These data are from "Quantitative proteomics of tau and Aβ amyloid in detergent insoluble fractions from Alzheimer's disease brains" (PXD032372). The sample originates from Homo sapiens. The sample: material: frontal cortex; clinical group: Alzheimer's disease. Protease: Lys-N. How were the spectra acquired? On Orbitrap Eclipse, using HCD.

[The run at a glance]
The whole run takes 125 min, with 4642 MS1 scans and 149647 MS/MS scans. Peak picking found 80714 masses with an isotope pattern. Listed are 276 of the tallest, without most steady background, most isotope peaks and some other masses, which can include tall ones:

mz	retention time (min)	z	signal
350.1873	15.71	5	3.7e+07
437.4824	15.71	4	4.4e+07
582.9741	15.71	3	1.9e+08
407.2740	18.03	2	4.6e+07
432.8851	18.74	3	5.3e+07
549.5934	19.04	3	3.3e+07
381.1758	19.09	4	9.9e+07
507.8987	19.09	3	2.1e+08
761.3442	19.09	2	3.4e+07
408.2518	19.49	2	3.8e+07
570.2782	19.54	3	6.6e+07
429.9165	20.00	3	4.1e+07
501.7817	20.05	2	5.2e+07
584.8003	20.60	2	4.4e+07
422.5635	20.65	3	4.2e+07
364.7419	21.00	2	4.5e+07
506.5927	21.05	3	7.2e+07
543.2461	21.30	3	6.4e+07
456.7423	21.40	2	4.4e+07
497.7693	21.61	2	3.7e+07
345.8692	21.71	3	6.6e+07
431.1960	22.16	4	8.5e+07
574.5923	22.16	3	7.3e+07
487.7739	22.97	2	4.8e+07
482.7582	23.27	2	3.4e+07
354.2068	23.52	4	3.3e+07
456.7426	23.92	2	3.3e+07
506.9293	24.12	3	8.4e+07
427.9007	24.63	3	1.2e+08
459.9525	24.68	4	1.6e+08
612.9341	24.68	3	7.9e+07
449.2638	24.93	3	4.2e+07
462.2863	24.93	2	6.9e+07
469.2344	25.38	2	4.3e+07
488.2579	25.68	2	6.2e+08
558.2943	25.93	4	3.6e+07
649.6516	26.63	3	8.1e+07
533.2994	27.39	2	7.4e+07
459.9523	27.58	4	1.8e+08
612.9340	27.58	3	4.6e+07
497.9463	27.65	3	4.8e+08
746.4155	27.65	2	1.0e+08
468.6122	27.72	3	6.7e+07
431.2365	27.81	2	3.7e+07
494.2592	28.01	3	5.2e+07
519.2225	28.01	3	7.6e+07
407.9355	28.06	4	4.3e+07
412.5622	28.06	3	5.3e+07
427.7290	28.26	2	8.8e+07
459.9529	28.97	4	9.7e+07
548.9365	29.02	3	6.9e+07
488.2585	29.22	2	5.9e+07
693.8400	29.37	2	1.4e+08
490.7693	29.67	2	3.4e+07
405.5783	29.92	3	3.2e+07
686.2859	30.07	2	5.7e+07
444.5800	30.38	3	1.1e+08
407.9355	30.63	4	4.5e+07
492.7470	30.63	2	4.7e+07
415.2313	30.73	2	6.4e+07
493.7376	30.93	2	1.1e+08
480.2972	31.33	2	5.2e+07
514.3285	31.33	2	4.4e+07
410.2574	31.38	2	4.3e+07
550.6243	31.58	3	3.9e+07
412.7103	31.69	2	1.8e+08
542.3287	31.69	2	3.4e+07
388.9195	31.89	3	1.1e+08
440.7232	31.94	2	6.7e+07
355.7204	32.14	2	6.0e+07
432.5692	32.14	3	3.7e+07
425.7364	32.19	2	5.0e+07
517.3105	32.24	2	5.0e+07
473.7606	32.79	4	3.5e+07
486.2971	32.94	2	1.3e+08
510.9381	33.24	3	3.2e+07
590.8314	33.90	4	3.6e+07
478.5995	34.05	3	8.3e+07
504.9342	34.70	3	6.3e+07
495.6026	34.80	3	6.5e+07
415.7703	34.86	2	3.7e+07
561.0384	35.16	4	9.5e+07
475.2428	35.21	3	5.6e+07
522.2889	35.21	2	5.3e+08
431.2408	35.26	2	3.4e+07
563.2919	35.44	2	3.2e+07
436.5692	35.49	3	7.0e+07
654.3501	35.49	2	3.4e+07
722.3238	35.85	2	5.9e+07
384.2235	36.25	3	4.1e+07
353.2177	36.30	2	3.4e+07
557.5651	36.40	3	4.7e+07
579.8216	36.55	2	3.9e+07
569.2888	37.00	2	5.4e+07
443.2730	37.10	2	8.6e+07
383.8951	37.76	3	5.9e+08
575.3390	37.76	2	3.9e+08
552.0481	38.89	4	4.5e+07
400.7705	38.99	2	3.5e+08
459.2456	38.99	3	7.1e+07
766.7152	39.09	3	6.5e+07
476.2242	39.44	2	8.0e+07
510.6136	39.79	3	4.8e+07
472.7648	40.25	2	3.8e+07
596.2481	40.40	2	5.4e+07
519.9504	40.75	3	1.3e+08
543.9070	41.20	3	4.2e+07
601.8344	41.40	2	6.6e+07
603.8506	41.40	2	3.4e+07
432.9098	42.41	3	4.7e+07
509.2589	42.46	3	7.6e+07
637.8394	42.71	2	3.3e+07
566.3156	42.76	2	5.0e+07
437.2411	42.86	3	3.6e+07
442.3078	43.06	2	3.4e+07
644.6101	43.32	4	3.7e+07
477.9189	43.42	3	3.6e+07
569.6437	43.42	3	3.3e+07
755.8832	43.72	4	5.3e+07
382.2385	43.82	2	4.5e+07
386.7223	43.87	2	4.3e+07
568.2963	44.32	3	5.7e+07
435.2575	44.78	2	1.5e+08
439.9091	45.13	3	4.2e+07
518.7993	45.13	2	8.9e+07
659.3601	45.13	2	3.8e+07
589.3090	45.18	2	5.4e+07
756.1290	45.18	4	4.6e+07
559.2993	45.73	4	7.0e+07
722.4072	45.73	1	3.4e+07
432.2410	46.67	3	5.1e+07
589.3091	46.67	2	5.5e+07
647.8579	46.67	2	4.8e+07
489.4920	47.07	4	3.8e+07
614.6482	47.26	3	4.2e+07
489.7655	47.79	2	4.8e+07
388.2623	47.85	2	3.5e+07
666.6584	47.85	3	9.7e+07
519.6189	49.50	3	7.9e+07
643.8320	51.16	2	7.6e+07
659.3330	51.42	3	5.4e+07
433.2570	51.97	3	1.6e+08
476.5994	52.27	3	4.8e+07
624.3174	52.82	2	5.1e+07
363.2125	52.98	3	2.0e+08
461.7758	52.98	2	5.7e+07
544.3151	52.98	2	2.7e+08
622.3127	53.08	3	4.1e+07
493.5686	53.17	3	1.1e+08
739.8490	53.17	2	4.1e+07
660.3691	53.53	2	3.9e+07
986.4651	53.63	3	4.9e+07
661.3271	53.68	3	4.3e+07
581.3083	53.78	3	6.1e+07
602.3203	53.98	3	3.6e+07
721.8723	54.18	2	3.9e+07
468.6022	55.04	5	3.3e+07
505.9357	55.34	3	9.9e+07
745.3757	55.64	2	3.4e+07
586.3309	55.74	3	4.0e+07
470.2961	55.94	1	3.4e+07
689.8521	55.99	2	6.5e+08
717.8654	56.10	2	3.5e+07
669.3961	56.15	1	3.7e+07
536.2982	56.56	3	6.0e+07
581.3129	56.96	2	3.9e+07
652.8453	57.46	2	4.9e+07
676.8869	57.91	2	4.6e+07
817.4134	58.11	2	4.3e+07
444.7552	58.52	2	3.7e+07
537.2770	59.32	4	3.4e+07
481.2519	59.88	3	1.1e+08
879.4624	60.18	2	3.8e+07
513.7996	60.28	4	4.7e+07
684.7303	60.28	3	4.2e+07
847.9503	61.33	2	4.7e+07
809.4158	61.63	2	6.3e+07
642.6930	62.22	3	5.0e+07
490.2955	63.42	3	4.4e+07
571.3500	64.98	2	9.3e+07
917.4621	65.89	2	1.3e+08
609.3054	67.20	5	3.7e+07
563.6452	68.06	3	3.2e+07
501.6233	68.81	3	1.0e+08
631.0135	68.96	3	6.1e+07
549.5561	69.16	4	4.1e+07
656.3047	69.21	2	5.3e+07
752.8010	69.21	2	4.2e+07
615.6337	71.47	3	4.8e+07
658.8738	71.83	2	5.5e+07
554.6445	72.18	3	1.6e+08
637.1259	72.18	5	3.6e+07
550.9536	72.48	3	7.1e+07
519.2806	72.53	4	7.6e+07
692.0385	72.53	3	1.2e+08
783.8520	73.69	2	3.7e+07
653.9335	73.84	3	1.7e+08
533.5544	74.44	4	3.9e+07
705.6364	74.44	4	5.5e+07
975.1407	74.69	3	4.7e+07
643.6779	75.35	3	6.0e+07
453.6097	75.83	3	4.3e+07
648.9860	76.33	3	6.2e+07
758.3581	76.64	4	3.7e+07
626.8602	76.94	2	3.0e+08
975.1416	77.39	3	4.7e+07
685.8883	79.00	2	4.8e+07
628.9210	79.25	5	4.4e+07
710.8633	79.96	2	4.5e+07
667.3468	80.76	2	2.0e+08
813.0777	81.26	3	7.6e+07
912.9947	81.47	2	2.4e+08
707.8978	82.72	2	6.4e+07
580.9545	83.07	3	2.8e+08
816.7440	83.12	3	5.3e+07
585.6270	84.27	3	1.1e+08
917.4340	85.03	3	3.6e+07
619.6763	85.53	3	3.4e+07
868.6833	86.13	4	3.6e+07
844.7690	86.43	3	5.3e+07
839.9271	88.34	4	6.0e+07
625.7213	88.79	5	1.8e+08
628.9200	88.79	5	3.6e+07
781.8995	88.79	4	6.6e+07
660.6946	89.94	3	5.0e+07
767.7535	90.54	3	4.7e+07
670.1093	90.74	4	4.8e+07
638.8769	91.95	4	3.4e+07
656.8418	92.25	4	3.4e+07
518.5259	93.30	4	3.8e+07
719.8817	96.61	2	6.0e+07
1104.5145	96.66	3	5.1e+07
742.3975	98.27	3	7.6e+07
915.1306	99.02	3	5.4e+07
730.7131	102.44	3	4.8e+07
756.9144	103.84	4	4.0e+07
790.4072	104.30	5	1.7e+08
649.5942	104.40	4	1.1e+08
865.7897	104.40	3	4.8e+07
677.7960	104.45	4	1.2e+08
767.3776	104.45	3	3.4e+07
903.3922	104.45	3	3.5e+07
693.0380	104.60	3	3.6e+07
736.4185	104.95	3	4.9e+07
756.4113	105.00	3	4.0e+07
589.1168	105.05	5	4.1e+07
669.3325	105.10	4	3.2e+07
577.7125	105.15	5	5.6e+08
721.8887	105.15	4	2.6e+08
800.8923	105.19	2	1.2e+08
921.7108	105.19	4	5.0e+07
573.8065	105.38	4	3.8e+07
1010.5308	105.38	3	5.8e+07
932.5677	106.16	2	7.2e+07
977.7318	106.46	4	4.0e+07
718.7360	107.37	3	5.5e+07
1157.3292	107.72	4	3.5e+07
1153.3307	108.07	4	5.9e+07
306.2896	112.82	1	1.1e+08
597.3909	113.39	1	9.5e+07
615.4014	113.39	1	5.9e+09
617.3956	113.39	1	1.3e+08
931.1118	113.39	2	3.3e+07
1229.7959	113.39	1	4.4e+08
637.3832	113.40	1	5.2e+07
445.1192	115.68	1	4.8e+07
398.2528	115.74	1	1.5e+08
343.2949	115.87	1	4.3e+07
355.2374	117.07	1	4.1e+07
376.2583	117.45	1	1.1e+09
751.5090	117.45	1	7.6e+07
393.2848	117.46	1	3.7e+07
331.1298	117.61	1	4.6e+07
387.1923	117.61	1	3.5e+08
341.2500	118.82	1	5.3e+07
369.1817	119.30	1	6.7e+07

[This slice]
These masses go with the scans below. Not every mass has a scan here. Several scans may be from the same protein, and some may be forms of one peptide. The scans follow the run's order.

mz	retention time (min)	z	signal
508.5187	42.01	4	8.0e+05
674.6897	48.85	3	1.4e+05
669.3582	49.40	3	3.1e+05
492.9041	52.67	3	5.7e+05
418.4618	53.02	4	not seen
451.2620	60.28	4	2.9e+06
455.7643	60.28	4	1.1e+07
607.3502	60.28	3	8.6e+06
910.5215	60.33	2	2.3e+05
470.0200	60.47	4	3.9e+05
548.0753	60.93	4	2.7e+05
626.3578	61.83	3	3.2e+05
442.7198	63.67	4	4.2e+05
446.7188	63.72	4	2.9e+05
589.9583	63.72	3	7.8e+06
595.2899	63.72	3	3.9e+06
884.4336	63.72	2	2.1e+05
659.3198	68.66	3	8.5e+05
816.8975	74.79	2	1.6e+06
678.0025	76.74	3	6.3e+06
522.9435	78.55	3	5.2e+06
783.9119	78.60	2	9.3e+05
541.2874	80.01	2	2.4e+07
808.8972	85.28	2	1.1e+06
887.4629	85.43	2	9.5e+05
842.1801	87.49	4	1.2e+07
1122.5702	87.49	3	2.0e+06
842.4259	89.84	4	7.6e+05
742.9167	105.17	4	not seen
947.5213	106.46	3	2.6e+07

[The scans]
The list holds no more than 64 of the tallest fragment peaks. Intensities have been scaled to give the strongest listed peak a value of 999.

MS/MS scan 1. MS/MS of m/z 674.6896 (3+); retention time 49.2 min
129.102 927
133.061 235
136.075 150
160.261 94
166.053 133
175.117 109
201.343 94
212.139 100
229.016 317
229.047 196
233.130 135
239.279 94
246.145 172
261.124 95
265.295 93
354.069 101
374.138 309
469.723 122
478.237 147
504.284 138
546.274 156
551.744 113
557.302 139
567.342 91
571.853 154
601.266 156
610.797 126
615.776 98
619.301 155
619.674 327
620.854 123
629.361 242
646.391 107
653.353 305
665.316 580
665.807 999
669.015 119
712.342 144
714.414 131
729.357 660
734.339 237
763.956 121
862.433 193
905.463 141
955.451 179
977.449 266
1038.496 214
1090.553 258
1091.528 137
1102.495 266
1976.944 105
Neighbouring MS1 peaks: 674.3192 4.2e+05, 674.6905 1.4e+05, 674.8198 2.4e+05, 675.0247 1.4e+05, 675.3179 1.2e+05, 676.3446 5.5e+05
ID: KRLIGRRFDDAVVQSDM[+15.9949]
How sure: strong
Source protein: Heat shock cognate 71 kDa protein (HSPA8, P11142)
Annotation:
ion	m/z
y1	166.053
b9²⁺	571.853
b10²⁺	629.361
b12²⁺	714.414
b13²⁺	763.956
b10-NH3²⁺	620.854
parent-CH4SO³⁺	653.353
parent-NH3³⁺	669.015

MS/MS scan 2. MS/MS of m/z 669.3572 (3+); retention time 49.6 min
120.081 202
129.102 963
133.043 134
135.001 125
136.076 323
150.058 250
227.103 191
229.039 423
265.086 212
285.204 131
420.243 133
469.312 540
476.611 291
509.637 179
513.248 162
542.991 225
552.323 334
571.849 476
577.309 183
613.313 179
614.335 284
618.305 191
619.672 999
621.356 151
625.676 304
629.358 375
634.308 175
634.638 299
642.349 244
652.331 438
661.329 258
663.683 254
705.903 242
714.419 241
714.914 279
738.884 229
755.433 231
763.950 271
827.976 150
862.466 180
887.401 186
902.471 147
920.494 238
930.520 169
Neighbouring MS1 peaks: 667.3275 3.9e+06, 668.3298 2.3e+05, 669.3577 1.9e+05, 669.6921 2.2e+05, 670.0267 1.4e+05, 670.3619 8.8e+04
Relative to scan 1, the neutral mass is about 16.00 Da lighter. Recurring here: that scan's b9²⁺, b10²⁺, b12²⁺ and b13²⁺. Shifted by that mass: that scan's y1 to 150.058.
ID: KRLIGRRFDDAVVQSDM
How sure: very strong
Source protein: Heat shock cognate 71 kDa protein (HSPA8, P11142)
Annotation:
ion	m/z
y1	150.058
y2	265.086
b2	285.204
b9²⁺	571.849
b10²⁺	629.358
b12²⁺	714.419
b13²⁺	763.950
b14²⁺	827.976
b12-NH3²⁺	705.903
b13-NH3²⁺	755.433
b16-NH3²⁺	920.494
parent-NH3³⁺	663.683
imm. F	120.081
b12²⁺ 13C	714.914

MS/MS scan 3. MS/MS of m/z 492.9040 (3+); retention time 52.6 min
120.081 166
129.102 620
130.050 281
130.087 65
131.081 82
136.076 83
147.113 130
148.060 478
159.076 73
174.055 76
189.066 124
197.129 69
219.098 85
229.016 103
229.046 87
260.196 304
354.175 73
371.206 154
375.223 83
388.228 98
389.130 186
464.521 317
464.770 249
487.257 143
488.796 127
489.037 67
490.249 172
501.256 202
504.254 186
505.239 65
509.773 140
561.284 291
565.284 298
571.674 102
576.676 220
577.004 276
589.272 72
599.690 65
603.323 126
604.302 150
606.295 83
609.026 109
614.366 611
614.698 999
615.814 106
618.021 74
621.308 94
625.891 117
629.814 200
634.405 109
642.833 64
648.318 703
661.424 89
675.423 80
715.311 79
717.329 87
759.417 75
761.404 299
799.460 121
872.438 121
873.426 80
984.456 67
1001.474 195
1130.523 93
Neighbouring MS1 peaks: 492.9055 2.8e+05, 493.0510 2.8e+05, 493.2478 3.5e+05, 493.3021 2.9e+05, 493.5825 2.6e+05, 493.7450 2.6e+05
ID: KEDIERMVQEAE
How sure: strong
Source protein: Heat shock cognate 71 kDa protein (HSPA8, P11142)
Annotation:
ion	m/z
y1	148.060
y2	219.098
b8²⁺	501.256
b9²⁺	565.284
b10²⁺	629.814
y1-H2O	130.050

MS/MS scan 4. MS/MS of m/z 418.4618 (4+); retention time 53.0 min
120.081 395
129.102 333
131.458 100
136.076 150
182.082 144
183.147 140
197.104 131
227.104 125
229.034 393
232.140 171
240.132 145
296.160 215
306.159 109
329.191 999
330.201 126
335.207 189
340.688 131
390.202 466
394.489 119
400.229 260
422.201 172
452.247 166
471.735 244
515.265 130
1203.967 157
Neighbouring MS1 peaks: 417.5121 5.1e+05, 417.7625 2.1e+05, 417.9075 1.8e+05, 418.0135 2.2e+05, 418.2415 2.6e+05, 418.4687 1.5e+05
ID: KHWPFM[+15.9949]VVNDAGRP picked at isotope +1
How sure: moderate
Also possible: KHW[+15.9949]PFMVVNDAGRP picked at isotope +1 - very weak
The peaks do not settle the modification site.
Source protein: Heat shock cognate 71 kDa protein (HSPA8, P11142)
Annotation under the best match:
ion	m/z
y3	329.191
y4	400.229
b6²⁺	422.201
b7²⁺	471.735
imm. F	120.081

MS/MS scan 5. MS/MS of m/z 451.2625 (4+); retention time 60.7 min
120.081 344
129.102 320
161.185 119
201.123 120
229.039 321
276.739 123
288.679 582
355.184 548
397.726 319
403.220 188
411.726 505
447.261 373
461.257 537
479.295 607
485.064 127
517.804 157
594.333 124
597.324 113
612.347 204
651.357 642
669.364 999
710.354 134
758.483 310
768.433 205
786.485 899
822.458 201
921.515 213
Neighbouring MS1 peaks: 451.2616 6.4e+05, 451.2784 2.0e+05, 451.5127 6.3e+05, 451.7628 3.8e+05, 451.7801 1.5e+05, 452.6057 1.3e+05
ID: KSQIHDIVLVGGST[-18.0106]RIP
How sure: very weak
Also possible: KSQIHDIVLVGGS[-18.0106]TRIP - very weak
The peaks do not settle the modification site.
Source protein: Heat shock cognate 71 kDa protein (HSPA8, P11142), if the peptide is right
Annotation under the best match:
ion	m/z
y6	612.347
y7	669.364
y8	768.433
b5	594.333
b6²⁺	355.184
b7	822.458
b7²⁺	411.726
b8	921.515
b8²⁺	461.257
b9²⁺	517.804
y7-H2O	651.357
b7-NH3²⁺	403.220

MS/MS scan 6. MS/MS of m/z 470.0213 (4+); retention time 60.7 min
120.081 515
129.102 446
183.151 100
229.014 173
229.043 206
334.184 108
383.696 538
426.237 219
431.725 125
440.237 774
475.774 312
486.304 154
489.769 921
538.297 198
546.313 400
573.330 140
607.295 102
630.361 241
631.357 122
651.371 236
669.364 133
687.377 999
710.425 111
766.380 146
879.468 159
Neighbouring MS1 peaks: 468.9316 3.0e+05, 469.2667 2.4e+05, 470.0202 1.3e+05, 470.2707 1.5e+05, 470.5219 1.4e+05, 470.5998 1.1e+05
ID: KSQIH[+57.0215]DIVLVGGSTRIP
How sure: weak
Also possible: KSQIHD[+57.0215]IVLVGGSTRIP - very weak
The peaks do not settle the modification site.
Source protein: Heat shock cognate 71 kDa protein (HSPA8, P11142), if the peptide is right
Annotation under the best match:
ion	m/z
y4	486.304
y5	573.330
y6	630.361
y7	687.377
b6	766.380
b6²⁺	383.696
b7	879.468
b7²⁺	440.237
b8²⁺	489.769
b9²⁺	546.313
y7-H2O	669.364
b7-NH3²⁺	431.725

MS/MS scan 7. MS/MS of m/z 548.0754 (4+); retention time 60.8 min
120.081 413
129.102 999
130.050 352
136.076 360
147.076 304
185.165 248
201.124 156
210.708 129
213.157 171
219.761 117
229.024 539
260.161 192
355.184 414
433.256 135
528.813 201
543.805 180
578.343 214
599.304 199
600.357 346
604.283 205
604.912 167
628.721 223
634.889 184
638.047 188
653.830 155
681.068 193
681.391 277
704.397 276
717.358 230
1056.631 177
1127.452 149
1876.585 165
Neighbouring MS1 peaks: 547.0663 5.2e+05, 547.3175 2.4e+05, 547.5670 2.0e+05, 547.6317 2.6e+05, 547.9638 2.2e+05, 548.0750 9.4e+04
ID: KSQIHDIVLVGGSTRIPKIQ
How sure: strong
Source protein: Heat shock cognate 71 kDa protein (HSPA8, P11142)
Annotation:
ion	m/z
y1	147.076
y2	260.161
y10	1056.631
y10²⁺	528.813
y11²⁺	578.343
y12²⁺	634.889
b6²⁺	355.184
y1-NH3	130.050

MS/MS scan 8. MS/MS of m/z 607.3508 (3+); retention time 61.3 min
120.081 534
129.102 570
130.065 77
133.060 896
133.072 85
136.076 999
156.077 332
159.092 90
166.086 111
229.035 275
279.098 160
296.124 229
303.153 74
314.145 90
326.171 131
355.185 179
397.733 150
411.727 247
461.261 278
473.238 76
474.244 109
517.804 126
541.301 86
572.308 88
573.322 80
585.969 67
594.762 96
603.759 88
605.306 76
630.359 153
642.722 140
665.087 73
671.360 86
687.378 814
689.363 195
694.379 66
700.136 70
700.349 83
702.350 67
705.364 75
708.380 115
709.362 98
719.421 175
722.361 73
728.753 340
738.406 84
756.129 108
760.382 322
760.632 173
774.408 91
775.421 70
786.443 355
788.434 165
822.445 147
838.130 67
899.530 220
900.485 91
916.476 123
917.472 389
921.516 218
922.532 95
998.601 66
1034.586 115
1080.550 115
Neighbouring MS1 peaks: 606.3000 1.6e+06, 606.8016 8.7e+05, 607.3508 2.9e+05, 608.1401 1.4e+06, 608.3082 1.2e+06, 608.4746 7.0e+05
ID: KSQIHDIVLVGGSTRIP
How sure: strong
Source protein: Heat shock cognate 71 kDa protein (HSPA8, P11142)
Annotation:
ion	m/z
y6	630.359
y7	687.378
y8	786.443
y9	899.530
y10	998.601
b6	709.362
b6²⁺	355.185
b7	822.445
b7²⁺	411.727
b8	921.516
b8²⁺	461.261
b9²⁺	517.804

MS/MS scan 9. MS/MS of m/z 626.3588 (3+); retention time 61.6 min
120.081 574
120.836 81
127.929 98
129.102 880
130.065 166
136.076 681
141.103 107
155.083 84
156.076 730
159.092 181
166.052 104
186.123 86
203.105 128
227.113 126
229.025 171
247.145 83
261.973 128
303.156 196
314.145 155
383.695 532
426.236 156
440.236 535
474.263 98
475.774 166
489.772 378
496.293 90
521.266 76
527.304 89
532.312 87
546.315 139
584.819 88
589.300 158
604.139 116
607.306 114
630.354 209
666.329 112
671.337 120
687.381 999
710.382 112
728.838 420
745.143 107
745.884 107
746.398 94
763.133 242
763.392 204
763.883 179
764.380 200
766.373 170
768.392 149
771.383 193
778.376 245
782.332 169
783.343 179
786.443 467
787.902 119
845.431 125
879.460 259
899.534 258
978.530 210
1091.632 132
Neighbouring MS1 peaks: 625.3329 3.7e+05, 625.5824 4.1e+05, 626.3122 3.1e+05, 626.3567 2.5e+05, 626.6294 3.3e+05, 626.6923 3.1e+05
ID: KSQIH[+57.0215]DIVLVGGSTRIP
How sure: very weak
Also possible: KSQIHD[+57.0215]IVLVGGSTRIP - very weak
The peaks do not settle the modification site.
Source protein: Heat shock cognate 71 kDa protein (HSPA8, P11142), if the peptide is right
Annotation under the best match:
ion	m/z
y6	630.354
y7	687.381
y8	786.443
y9	899.534
b6	766.373
b6²⁺	383.695
b7	879.460
b7²⁺	440.236
b8	978.530
b8²⁺	489.772
b9	1091.632
b9²⁺	546.315

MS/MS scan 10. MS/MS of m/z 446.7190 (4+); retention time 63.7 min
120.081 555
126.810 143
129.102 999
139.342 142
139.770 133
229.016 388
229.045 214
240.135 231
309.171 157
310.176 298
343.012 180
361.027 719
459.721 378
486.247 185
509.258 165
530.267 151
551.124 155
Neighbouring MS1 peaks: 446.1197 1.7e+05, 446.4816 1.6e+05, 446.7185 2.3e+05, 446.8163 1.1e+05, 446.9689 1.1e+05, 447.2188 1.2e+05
ID: KEDIERM[+15.9949]VQEAEKY
How sure: strong
Source protein: Heat shock cognate 71 kDa protein (HSPA8, P11142)
Annotation:
ion	m/z
y2	310.176
b4	486.247
b7²⁺	459.721
b8²⁺	509.258
b2-H2O	240.135

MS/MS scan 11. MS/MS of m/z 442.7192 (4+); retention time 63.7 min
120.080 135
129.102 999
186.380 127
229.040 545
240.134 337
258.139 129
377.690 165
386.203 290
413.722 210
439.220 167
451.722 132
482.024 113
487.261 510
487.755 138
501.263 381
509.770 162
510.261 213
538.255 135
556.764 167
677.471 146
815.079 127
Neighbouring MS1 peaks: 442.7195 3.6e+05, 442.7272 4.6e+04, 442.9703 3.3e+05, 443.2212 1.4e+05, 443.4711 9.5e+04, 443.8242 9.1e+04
Relative to scan 3, the neutral mass is about 291.16 Da heavier. The peaks in common include that scan's b8²⁺. Moved by the same mass: scan 3's y1 to 439.220 (y3 here), y2 to 510.261 (y4 here).
ID: KEDIERMVQEAEKY
How sure: strong
Source protein: Heat shock cognate 71 kDa protein (HSPA8, P11142)
Annotation:
ion	m/z
y3	439.220
y4	510.261
b6²⁺	386.203
b7²⁺	451.722
b8²⁺	501.263
b2-H2O	240.134
b6-NH3²⁺	377.690
b9-NH3²⁺	556.764

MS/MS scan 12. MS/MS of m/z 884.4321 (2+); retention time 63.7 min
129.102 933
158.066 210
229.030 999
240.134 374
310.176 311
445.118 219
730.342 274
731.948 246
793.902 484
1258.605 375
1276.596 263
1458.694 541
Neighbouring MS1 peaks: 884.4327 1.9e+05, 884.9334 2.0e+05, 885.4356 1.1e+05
ID: KEDIERMVQEAEKY
How sure: weak
Source protein: Heat shock cognate 71 kDa protein (HSPA8, P11142), if the peptide is right
Annotation:
ion	m/z
y2	310.176
b10	1258.605
b12	1458.694
b13²⁺	793.902
b2-H2O	240.134

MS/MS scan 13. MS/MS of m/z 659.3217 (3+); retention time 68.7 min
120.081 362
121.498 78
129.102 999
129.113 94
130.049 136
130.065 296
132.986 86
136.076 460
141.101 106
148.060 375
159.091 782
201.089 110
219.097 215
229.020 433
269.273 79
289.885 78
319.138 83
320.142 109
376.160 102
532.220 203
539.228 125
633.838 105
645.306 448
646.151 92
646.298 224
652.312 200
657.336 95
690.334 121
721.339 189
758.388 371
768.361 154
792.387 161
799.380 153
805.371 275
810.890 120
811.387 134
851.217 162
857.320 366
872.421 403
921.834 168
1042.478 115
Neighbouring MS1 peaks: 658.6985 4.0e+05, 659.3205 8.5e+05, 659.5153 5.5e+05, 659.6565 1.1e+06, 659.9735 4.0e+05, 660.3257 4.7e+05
ID: KC[+57.0215]NEIINWLDKNQTAE
How sure: very strong
Source protein: Heat shock cognate 71 kDa protein (HSPA8, P11142)
Annotation:
ion	m/z
y1	148.060
y2	219.097
y3	320.142
y6	690.334
y7	805.371
b4	532.220
b5	645.306
b6	758.388
b7	872.421
y1-H2O	130.049
y2-H2O	201.089
y11-H2O²⁺	657.336
imm. W	159.091
Likely interfering peptide: KTKPSDEEM[+15.9949]LFIYGHY [z=3] - y2 319.138, y3 376.160, y4 539.228, y5 652.312, y6 799.380

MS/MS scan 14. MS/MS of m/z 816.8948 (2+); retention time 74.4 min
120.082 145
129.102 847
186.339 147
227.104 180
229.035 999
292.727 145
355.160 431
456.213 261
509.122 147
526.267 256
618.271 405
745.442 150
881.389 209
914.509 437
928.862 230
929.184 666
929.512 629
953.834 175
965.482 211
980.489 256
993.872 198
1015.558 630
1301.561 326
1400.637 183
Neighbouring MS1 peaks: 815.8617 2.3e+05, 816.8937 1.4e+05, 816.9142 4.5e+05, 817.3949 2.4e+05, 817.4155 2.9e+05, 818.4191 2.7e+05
ID: KSFYPEEVSSM[+15.9949]VLT
How sure: strong
Source protein: Heat shock cognate 71 kDa protein (HSPA8, P11142)
Annotation:
ion	m/z
b4	526.267
b7	881.389
b8	980.489
b11	1301.561
b12	1400.637
imm. F	120.082

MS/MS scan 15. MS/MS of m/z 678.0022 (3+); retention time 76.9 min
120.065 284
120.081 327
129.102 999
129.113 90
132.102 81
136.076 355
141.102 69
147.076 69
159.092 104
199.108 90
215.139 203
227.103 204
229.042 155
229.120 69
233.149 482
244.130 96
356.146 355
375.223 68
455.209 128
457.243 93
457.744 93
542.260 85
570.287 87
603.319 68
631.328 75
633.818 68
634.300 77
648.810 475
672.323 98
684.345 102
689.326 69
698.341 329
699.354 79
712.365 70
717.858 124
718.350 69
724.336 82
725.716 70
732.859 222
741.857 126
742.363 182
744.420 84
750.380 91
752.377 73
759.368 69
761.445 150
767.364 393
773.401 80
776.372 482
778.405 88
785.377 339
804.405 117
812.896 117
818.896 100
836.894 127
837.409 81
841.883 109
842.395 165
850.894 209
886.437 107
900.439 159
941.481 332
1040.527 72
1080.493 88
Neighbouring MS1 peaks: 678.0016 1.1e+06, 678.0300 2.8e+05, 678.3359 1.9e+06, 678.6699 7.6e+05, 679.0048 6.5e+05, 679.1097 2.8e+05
ID: KGETKSFYPEEVSSMVLT
How sure: very strong
Source protein: Heat shock cognate 71 kDa protein (HSPA8, P11142)
Annotation:
ion	m/z
y1	120.065
y2	233.149
b7	778.405
b8	941.481
b11²⁺	648.810
b12²⁺	698.341
b13²⁺	741.857
b14²⁺	785.377
b15²⁺	850.894
b16²⁺	900.439
y2-H2O	215.139
b12-H2O²⁺	689.326
b13-H2O²⁺	732.859
b14-H2O²⁺	776.372
b15-H2O²⁺	841.883
b15-NH3²⁺	842.395
parent-NH3³⁺	672.323
int(PE-CO)	199.108
int(PE)	227.103
int(EV)	229.120
int(PEE)	356.146
imm. F	120.081
imm. Y	136.076
b13²⁺ 13C	742.363

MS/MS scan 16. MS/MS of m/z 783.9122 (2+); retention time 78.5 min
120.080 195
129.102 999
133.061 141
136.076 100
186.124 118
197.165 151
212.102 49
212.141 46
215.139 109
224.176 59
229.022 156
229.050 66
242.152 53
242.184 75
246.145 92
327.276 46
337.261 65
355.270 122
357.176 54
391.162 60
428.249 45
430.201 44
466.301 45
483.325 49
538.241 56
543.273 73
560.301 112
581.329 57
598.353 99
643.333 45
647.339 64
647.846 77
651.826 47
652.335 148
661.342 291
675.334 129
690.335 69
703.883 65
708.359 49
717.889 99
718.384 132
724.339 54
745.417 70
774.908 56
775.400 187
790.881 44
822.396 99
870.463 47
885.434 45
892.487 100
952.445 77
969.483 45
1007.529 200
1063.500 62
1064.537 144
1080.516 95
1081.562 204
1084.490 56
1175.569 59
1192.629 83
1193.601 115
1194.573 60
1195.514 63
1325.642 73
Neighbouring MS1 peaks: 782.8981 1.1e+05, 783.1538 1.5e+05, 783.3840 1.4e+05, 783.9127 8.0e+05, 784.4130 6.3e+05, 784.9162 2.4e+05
ID: KLLQDFFN[+0.9840]GKELN
How sure: very strong
Source protein: Heat shock cognate 71 kDa protein (HSPA8, P11142) (or a close relative)
Annotation:
ion	m/z
y1	133.061
y2	246.145
y5	560.301
y6	675.334
y7	822.396
y8	969.483
y9	1084.490
y11	1325.642
b2	242.184
b3	355.270
b4	483.325
b5	598.353
b6	745.417
b7	892.487
b8	1007.529
b9	1064.537
b10	1192.629
b11²⁺	661.342
b12²⁺	717.889
y3-H2O	357.176
y5-NH3	543.273
y8-NH3	952.445
y10-NH3	1195.514
b2-H2O	224.176
b3-H2O	337.261
b4-NH3	466.301
b5-NH3	581.329
b11-H2O²⁺	652.335
a3	327.276
parent-H2O²⁺	774.908
parent-NH3²⁺	775.400
int(GK)	186.124
int(QDF)	391.162
int(GKEL)	428.249
imm. F	120.080

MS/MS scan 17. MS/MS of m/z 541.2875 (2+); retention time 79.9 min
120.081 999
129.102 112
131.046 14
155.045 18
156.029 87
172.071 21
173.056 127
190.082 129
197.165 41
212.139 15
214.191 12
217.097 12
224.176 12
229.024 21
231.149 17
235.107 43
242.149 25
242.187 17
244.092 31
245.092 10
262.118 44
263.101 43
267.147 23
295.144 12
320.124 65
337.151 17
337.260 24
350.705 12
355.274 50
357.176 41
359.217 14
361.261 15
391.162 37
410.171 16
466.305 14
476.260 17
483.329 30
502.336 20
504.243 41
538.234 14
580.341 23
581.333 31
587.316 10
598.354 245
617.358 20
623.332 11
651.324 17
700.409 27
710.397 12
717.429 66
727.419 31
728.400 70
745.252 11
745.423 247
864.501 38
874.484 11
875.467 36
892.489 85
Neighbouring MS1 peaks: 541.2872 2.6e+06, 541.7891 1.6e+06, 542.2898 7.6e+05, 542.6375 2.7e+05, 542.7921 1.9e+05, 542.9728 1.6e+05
Against scan 16, the neutral mass is about 485.25 Da lighter. Shared peaks include scan 16's b2, b3, b4, b5, b6 and b7. Shifted by that mass: scan 16's y6 to 190.082 (y2 here), y7 to 337.151 (y3 here).
ID: KLLQDFFNG
How sure: very strong
Source protein: Heat shock cognate 71 kDa protein (HSPA8, P11142) (or a close relative)
Annotation:
ion	m/z
y2	190.082
y3	337.151
b2	242.187
b3	355.274
b4	483.329
b5	598.354
b6	745.423
b7	892.489
y2-H2O	172.071
y2-NH3	173.056
y3-NH3	320.124
b2-H2O	224.176
b3-H2O	337.260
b4-NH3	466.305
b5-H2O	580.341
b5-NH3	581.333
b6-H2O	727.419
b6-NH3	728.400
b7-H2O	874.484
b7-NH3	875.467
a2	214.191
a6	717.429
a7	864.501
int(DF-CO)	235.107
int(LQ)	242.149
int(QD)	244.092
int(FN)	262.118
int(DF)	263.101
int(FF-CO)	267.147
int(FF)	295.144
int(LQD)	357.176
int(QDF)	391.162
int(DFF)	410.171
int(LQDF)	504.243
imm. F	120.081

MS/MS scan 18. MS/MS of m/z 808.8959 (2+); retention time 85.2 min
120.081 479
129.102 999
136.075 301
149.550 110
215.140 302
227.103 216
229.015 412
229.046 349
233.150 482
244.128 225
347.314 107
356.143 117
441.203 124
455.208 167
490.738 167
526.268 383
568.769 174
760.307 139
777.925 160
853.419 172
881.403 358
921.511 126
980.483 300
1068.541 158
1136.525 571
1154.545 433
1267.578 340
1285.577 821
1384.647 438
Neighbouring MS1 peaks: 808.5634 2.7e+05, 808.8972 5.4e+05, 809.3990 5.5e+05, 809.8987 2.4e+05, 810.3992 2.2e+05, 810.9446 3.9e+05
Against scan 14, the neutral mass is about 16.00 Da lighter. The peaks in common include scan 14's b4, b7 and b8. Shifted by that mass: scan 14's b11 to 1285.577, b12 to 1384.647.
ID: KSFYPEEVSSMVLT
How sure: strong
Source protein: Heat shock cognate 71 kDa protein (HSPA8, P11142)
Annotation:
ion	m/z
y2	233.150
b4	526.268
b7	881.403
b7²⁺	441.203
b8	980.483
b8²⁺	490.738
b10	1154.545
b11	1285.577
b12	1384.647
y2-H2O	215.140
b10-H2O	1136.525
b10-H2O²⁺	568.769
b11-H2O	1267.578
int(PE)	227.103
int(PEE)	356.143
imm. F	120.081
imm. Y	136.075

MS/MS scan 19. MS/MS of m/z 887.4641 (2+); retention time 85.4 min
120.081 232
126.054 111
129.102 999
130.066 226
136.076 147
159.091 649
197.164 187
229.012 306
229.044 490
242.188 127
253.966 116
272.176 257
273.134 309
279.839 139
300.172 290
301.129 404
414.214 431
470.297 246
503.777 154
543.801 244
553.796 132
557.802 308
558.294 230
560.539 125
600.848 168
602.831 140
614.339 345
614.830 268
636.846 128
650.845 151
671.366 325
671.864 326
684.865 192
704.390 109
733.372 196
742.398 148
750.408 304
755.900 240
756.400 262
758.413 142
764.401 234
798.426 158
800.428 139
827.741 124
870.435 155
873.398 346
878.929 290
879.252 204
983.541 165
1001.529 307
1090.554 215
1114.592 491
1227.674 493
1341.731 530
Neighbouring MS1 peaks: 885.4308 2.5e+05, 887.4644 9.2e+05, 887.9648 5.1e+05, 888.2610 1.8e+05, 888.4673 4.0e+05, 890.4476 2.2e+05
ID: KILDKC[+57.0215]QEVINWLD
How sure: weak
Also possible: KILDKC[+57.0215]NEIINWLD - very weak
Another sequence also explains some of the peaks.
Annotation under the best match:
ion	m/z
b2	242.188
b4	470.297
b6	758.413
b9	1114.592
b9²⁺	557.802
b10	1227.674
b10²⁺	614.339
b11	1341.731
b11²⁺	671.366
b12²⁺	764.401
y7-H2O	870.435
b12-NH3²⁺	755.900
int(INW)	414.214
imm. W	159.091
b11²⁺ 13C	671.864
b12-NH3²⁺ 13C	756.400

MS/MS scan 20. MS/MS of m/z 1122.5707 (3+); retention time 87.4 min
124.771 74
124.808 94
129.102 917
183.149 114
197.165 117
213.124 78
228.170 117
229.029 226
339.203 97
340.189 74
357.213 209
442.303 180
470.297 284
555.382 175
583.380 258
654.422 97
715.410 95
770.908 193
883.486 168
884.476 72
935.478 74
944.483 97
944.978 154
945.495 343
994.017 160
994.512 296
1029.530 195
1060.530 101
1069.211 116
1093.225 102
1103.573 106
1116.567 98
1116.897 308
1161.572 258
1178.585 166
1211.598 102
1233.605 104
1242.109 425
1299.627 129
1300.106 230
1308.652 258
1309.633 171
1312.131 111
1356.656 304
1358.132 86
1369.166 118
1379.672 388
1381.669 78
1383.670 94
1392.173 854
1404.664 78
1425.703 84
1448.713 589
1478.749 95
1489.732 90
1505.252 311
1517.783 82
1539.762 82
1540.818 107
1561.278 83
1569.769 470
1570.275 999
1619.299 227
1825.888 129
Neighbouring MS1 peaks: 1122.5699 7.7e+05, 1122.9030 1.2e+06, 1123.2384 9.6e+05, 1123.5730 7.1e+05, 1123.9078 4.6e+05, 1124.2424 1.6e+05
ID: KVEIIANDQGNRTTPSYVAFTDTERLIGDAA
How sure: very strong
Source protein: Heat shock cognate 71 kDa protein (HSPA8, P11142) (or a close relative)
Annotation:
ion	m/z
y7	715.410
y9	945.495
y10	1060.530
y11	1161.572
y12	1308.652
y13	1379.672
y14	1478.749
y17	1825.888
y23²⁺	1242.109
y24²⁺	1299.627
y25²⁺	1356.656
y26²⁺	1392.173
y27²⁺	1448.713
y28²⁺	1505.252
y29²⁺	1569.769
y30²⁺	1619.299
b2	228.170
b3	357.213
b4	470.297
b5	583.380
b6	654.422
b8	883.486
b14	1540.818
b14²⁺	770.908
b17²⁺	944.483
b18²⁺	994.017
b19²⁺	1029.530
y23-NH3²⁺	1233.605
y26-NH3²⁺	1383.670
y29-NH3²⁺	1561.278
b3-H2O	339.203
b3-NH3	340.189
b9-NH3	994.512
b17-H2O²⁺	935.478
a4	442.303
parent-H2O³⁺	1116.567
parent-NH3³⁺	1116.897
b17²⁺ 13C	944.978
y29²⁺ 13C	1570.275

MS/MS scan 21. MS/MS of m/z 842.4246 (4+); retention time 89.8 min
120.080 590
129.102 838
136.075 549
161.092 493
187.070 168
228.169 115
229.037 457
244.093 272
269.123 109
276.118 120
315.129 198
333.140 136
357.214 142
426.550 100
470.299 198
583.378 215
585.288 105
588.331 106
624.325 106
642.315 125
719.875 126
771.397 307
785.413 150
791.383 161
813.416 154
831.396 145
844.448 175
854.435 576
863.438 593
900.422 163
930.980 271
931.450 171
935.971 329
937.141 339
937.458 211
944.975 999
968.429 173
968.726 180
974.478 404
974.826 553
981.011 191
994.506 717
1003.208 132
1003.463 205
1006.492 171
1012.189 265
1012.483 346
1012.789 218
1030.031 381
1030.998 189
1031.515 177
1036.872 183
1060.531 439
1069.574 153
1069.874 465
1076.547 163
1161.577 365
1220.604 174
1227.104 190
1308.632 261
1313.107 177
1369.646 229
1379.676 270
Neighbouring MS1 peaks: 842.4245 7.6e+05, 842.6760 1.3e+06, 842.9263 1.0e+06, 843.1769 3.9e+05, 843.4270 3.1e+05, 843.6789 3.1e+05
ID: KVEIIAN[+0.9840]DQGNRTTPSYVAFTDTERLIGDAA
How sure: weak
Also possible: KVEIIANDQGN[+0.9840]RTTPSYVAFTDTERLIGDAA - weak; KVEIIANDQ[+0.9840]GNRTTPSYVAFTDTERLIGDAA - very weak
The peaks do not settle the modification site.
Source protein: Heat shock cognate 71 kDa protein (HSPA8, P11142) (or a close relative)
Annotation under the best match:
ion	m/z
y2	161.092
y3	276.118
y4	333.140
y8	844.448
y10	1060.531
y11	1161.577
y12	1308.632
y13	1379.676
b2	228.169
b3	357.214
b4	470.299
b5	583.378
b14²⁺	771.397
b16²⁺	863.438
b17²⁺	944.975
b18²⁺	994.506
b19²⁺	1030.031
b26³⁺	974.478
b27³⁺	1012.189
y4-H2O	315.129
b16-H2O²⁺	854.435
b17-H2O²⁺	935.971
int(AN[+0.9840])	187.070
int(DQ)	244.093
imm. F	120.080
imm. Y	136.075

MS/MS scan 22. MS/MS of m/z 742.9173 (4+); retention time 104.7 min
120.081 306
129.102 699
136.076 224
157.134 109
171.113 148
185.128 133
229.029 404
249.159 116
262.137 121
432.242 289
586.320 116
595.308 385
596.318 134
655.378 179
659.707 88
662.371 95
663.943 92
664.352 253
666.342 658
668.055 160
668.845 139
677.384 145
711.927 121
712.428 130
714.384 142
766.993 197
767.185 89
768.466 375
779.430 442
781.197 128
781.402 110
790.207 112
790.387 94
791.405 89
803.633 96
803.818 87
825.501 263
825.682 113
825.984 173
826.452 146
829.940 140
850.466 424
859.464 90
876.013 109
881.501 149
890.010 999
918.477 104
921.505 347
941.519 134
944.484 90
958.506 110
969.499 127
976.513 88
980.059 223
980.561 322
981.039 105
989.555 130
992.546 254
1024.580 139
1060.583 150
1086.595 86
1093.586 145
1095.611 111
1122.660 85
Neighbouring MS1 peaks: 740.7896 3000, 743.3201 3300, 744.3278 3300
ID: KDAGTIAGLNVLRIINEPTAAAIAYGLDK
How sure: very strong
Source protein: Heat shock cognate 71 kDa protein (HSPA8, P11142)
Annotation:
ion	m/z
y2	262.137
y4	432.242
y5	595.308
y6	666.342
y7	779.430
y8	850.466
y9	921.505
y10	992.546
y11	1093.586
b6	586.320
b8	714.384
b10	941.519
b13²⁺	655.378
b14²⁺	711.927
b15²⁺	768.466
b16²⁺	825.501
b17²⁺	890.010
b19³⁺	659.707
b20²⁺	1024.580
b22²⁺	1095.611
y1-H2O	129.102
b17-NH3²⁺	881.501
b19-H2O²⁺	980.059
b19-NH3²⁺	980.561
b22-H2O²⁺	1086.595
int(IA-CO)	157.134
int(GL)	171.113
int(IA)	185.128
imm. Y	136.076
b14²⁺ 13C	712.428

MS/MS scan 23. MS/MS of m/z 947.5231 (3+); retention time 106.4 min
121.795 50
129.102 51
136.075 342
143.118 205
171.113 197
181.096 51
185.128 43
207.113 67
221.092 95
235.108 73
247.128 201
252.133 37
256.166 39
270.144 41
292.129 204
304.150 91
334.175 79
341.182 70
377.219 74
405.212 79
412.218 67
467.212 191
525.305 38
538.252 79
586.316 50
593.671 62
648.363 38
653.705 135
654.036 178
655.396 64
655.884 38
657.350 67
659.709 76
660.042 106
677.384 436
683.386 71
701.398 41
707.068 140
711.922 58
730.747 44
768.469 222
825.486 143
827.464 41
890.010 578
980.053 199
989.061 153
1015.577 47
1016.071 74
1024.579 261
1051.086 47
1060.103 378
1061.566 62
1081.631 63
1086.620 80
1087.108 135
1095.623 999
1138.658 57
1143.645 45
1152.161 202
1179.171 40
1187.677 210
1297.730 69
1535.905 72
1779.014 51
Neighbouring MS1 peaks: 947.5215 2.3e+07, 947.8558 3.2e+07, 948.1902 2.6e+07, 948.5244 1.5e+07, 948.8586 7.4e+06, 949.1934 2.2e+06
Compared with scan 22, this peptide measures about 128.09 Da lighter. The peaks in common include that scan's b6, b14²⁺, b15²⁺, b16²⁺, b17²⁺, b20²⁺ and b22²⁺. Shifted by that mass: that scan's y4 to 304.150 (y3 here), y5 to 467.212 (y4 here), y6 to 538.252 (y5 here).
ID: KDAGTIAGLNVLRIINEPTAAAIAYGLD
How sure: very strong
Source protein: Heat shock cognate 71 kDa protein (HSPA8, P11142)
Annotation:
ion	m/z
y2	247.128
y3	304.150
y4	467.212
y5	538.252
b6	586.316
b7	657.350
b9	827.464
b14²⁺	711.922
b15	1535.905
b15²⁺	768.469
b16²⁺	825.486
b17	1779.014
b17²⁺	890.010
b19²⁺	989.061
b20²⁺	1024.579
b21²⁺	1060.103
b22²⁺	1095.623
b23²⁺	1152.161
b24²⁺	1187.677
b26²⁺	1297.730
b19-H2O²⁺	980.053
b20-H2O²⁺	1015.577
b20-NH3²⁺	1016.071
b21-H2O²⁺	1051.086
b22-H2O²⁺	1086.620
b22-NH3²⁺	1087.108
b23-NH3²⁺	1143.645
b24-NH3²⁺	1179.171
int(GL-CO)	143.118
int(GL)	171.113
int(IA)	185.128
int(AY-CO)	207.113
int(YG)	221.092
int(AY)	235.108
int(PTA-H2O)	252.133
int(AAI)	256.166
int(PTA)	270.144
int(AYG)	292.129
int(YGL)	334.175
int(PTAA)	341.182
int(IAYG)	405.212
int(PTAAA)	412.218
int(PTAAAI)	525.305
imm. Y	136.075

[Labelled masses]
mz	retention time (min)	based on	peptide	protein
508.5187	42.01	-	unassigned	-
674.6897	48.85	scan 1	KRLIGRRFDDAVVQSDM[+15.9949]	HSPA8
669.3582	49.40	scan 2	KRLIGRRFDDAVVQSDM	HSPA8
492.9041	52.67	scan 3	KEDIERMVQEAE	HSPA8
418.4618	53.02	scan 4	KHWPFM[+15.9949]VVNDAGRP picked at isotope +1 (site uncertain)	HSPA8
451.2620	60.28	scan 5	KSQIHDIVLVGGST[-18.0106]RIP (only a guess)	HSPA8, if the peptide is right
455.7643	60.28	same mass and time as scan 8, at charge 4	KSQIHDIVLVGGSTRIP	HSPA8
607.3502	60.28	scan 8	KSQIHDIVLVGGSTRIP	HSPA8
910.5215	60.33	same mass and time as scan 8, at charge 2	KSQIHDIVLVGGSTRIP	HSPA8
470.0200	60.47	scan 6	KSQIH[+57.0215]DIVLVGGSTRIP (only a guess)	HSPA8, if the peptide is right
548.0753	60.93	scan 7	KSQIHDIVLVGGSTRIPKIQ	HSPA8
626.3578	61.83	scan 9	KSQIH[+57.0215]DIVLVGGSTRIP (only a guess)	HSPA8, if the peptide is right
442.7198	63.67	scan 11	KEDIERMVQEAEKY	HSPA8
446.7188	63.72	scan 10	KEDIERM[+15.9949]VQEAEKY	HSPA8
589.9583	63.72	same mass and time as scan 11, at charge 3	KEDIERMVQEAEKY	HSPA8
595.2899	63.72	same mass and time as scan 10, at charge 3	KEDIERM[+15.9949]VQEAEKY	HSPA8
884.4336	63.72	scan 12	KEDIERMVQEAEKY (uncertain)	HSPA8, if the peptide is right
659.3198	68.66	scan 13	KC[+57.0215]NEIINWLDKNQTAE	HSPA8
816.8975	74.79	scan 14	KSFYPEEVSSM[+15.9949]VLT	HSPA8
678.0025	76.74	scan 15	KGETKSFYPEEVSSMVLT	HSPA8
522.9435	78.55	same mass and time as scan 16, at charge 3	KLLQDFFN[+0.9840]GKELN	HSPA8 (or a close relative)
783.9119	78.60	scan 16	KLLQDFFN[+0.9840]GKELN	HSPA8 (or a close relative)
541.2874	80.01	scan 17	KLLQDFFNG	HSPA8 (or a close relative)
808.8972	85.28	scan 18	KSFYPEEVSSMVLT	HSPA8
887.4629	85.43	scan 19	KILDKC[+57.0215]QEVINWLD (uncertain)	-
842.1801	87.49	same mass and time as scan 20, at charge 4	KVEIIANDQGNRTTPSYVAFTDTERLIGDAA	HSPA8 (or a close relative)
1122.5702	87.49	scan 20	KVEIIANDQGNRTTPSYVAFTDTERLIGDAA	HSPA8 (or a close relative)
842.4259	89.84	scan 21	KVEIIAN[+0.9840]DQGNRTTPSYVAFTDTERLIGDAA (site uncertain)	HSPA8 (or a close relative)
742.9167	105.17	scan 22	KDAGTIAGLNVLRIINEPTAAAIAYGLDK	HSPA8
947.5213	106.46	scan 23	KDAGTIAGLNVLRIINEPTAAAIAYGLD	HSPA8

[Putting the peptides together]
- Scans 1, 2, 3, 4, 7, 8, 10, 11, 13, 14, 15, 16, 17, 18, 20, 21, 22 and 23: 14 peptides of Heat shock cognate 71 kDa protein (HSPA8, P11142). These scans cover residues 25-55, 71-101, 108-125, 159-187, 328-360, 512-525 and 573-588 of its 646 residues. 3 of the peptides could also come from a close relative. Scans 5, 6, 9 and 12 may belong here too.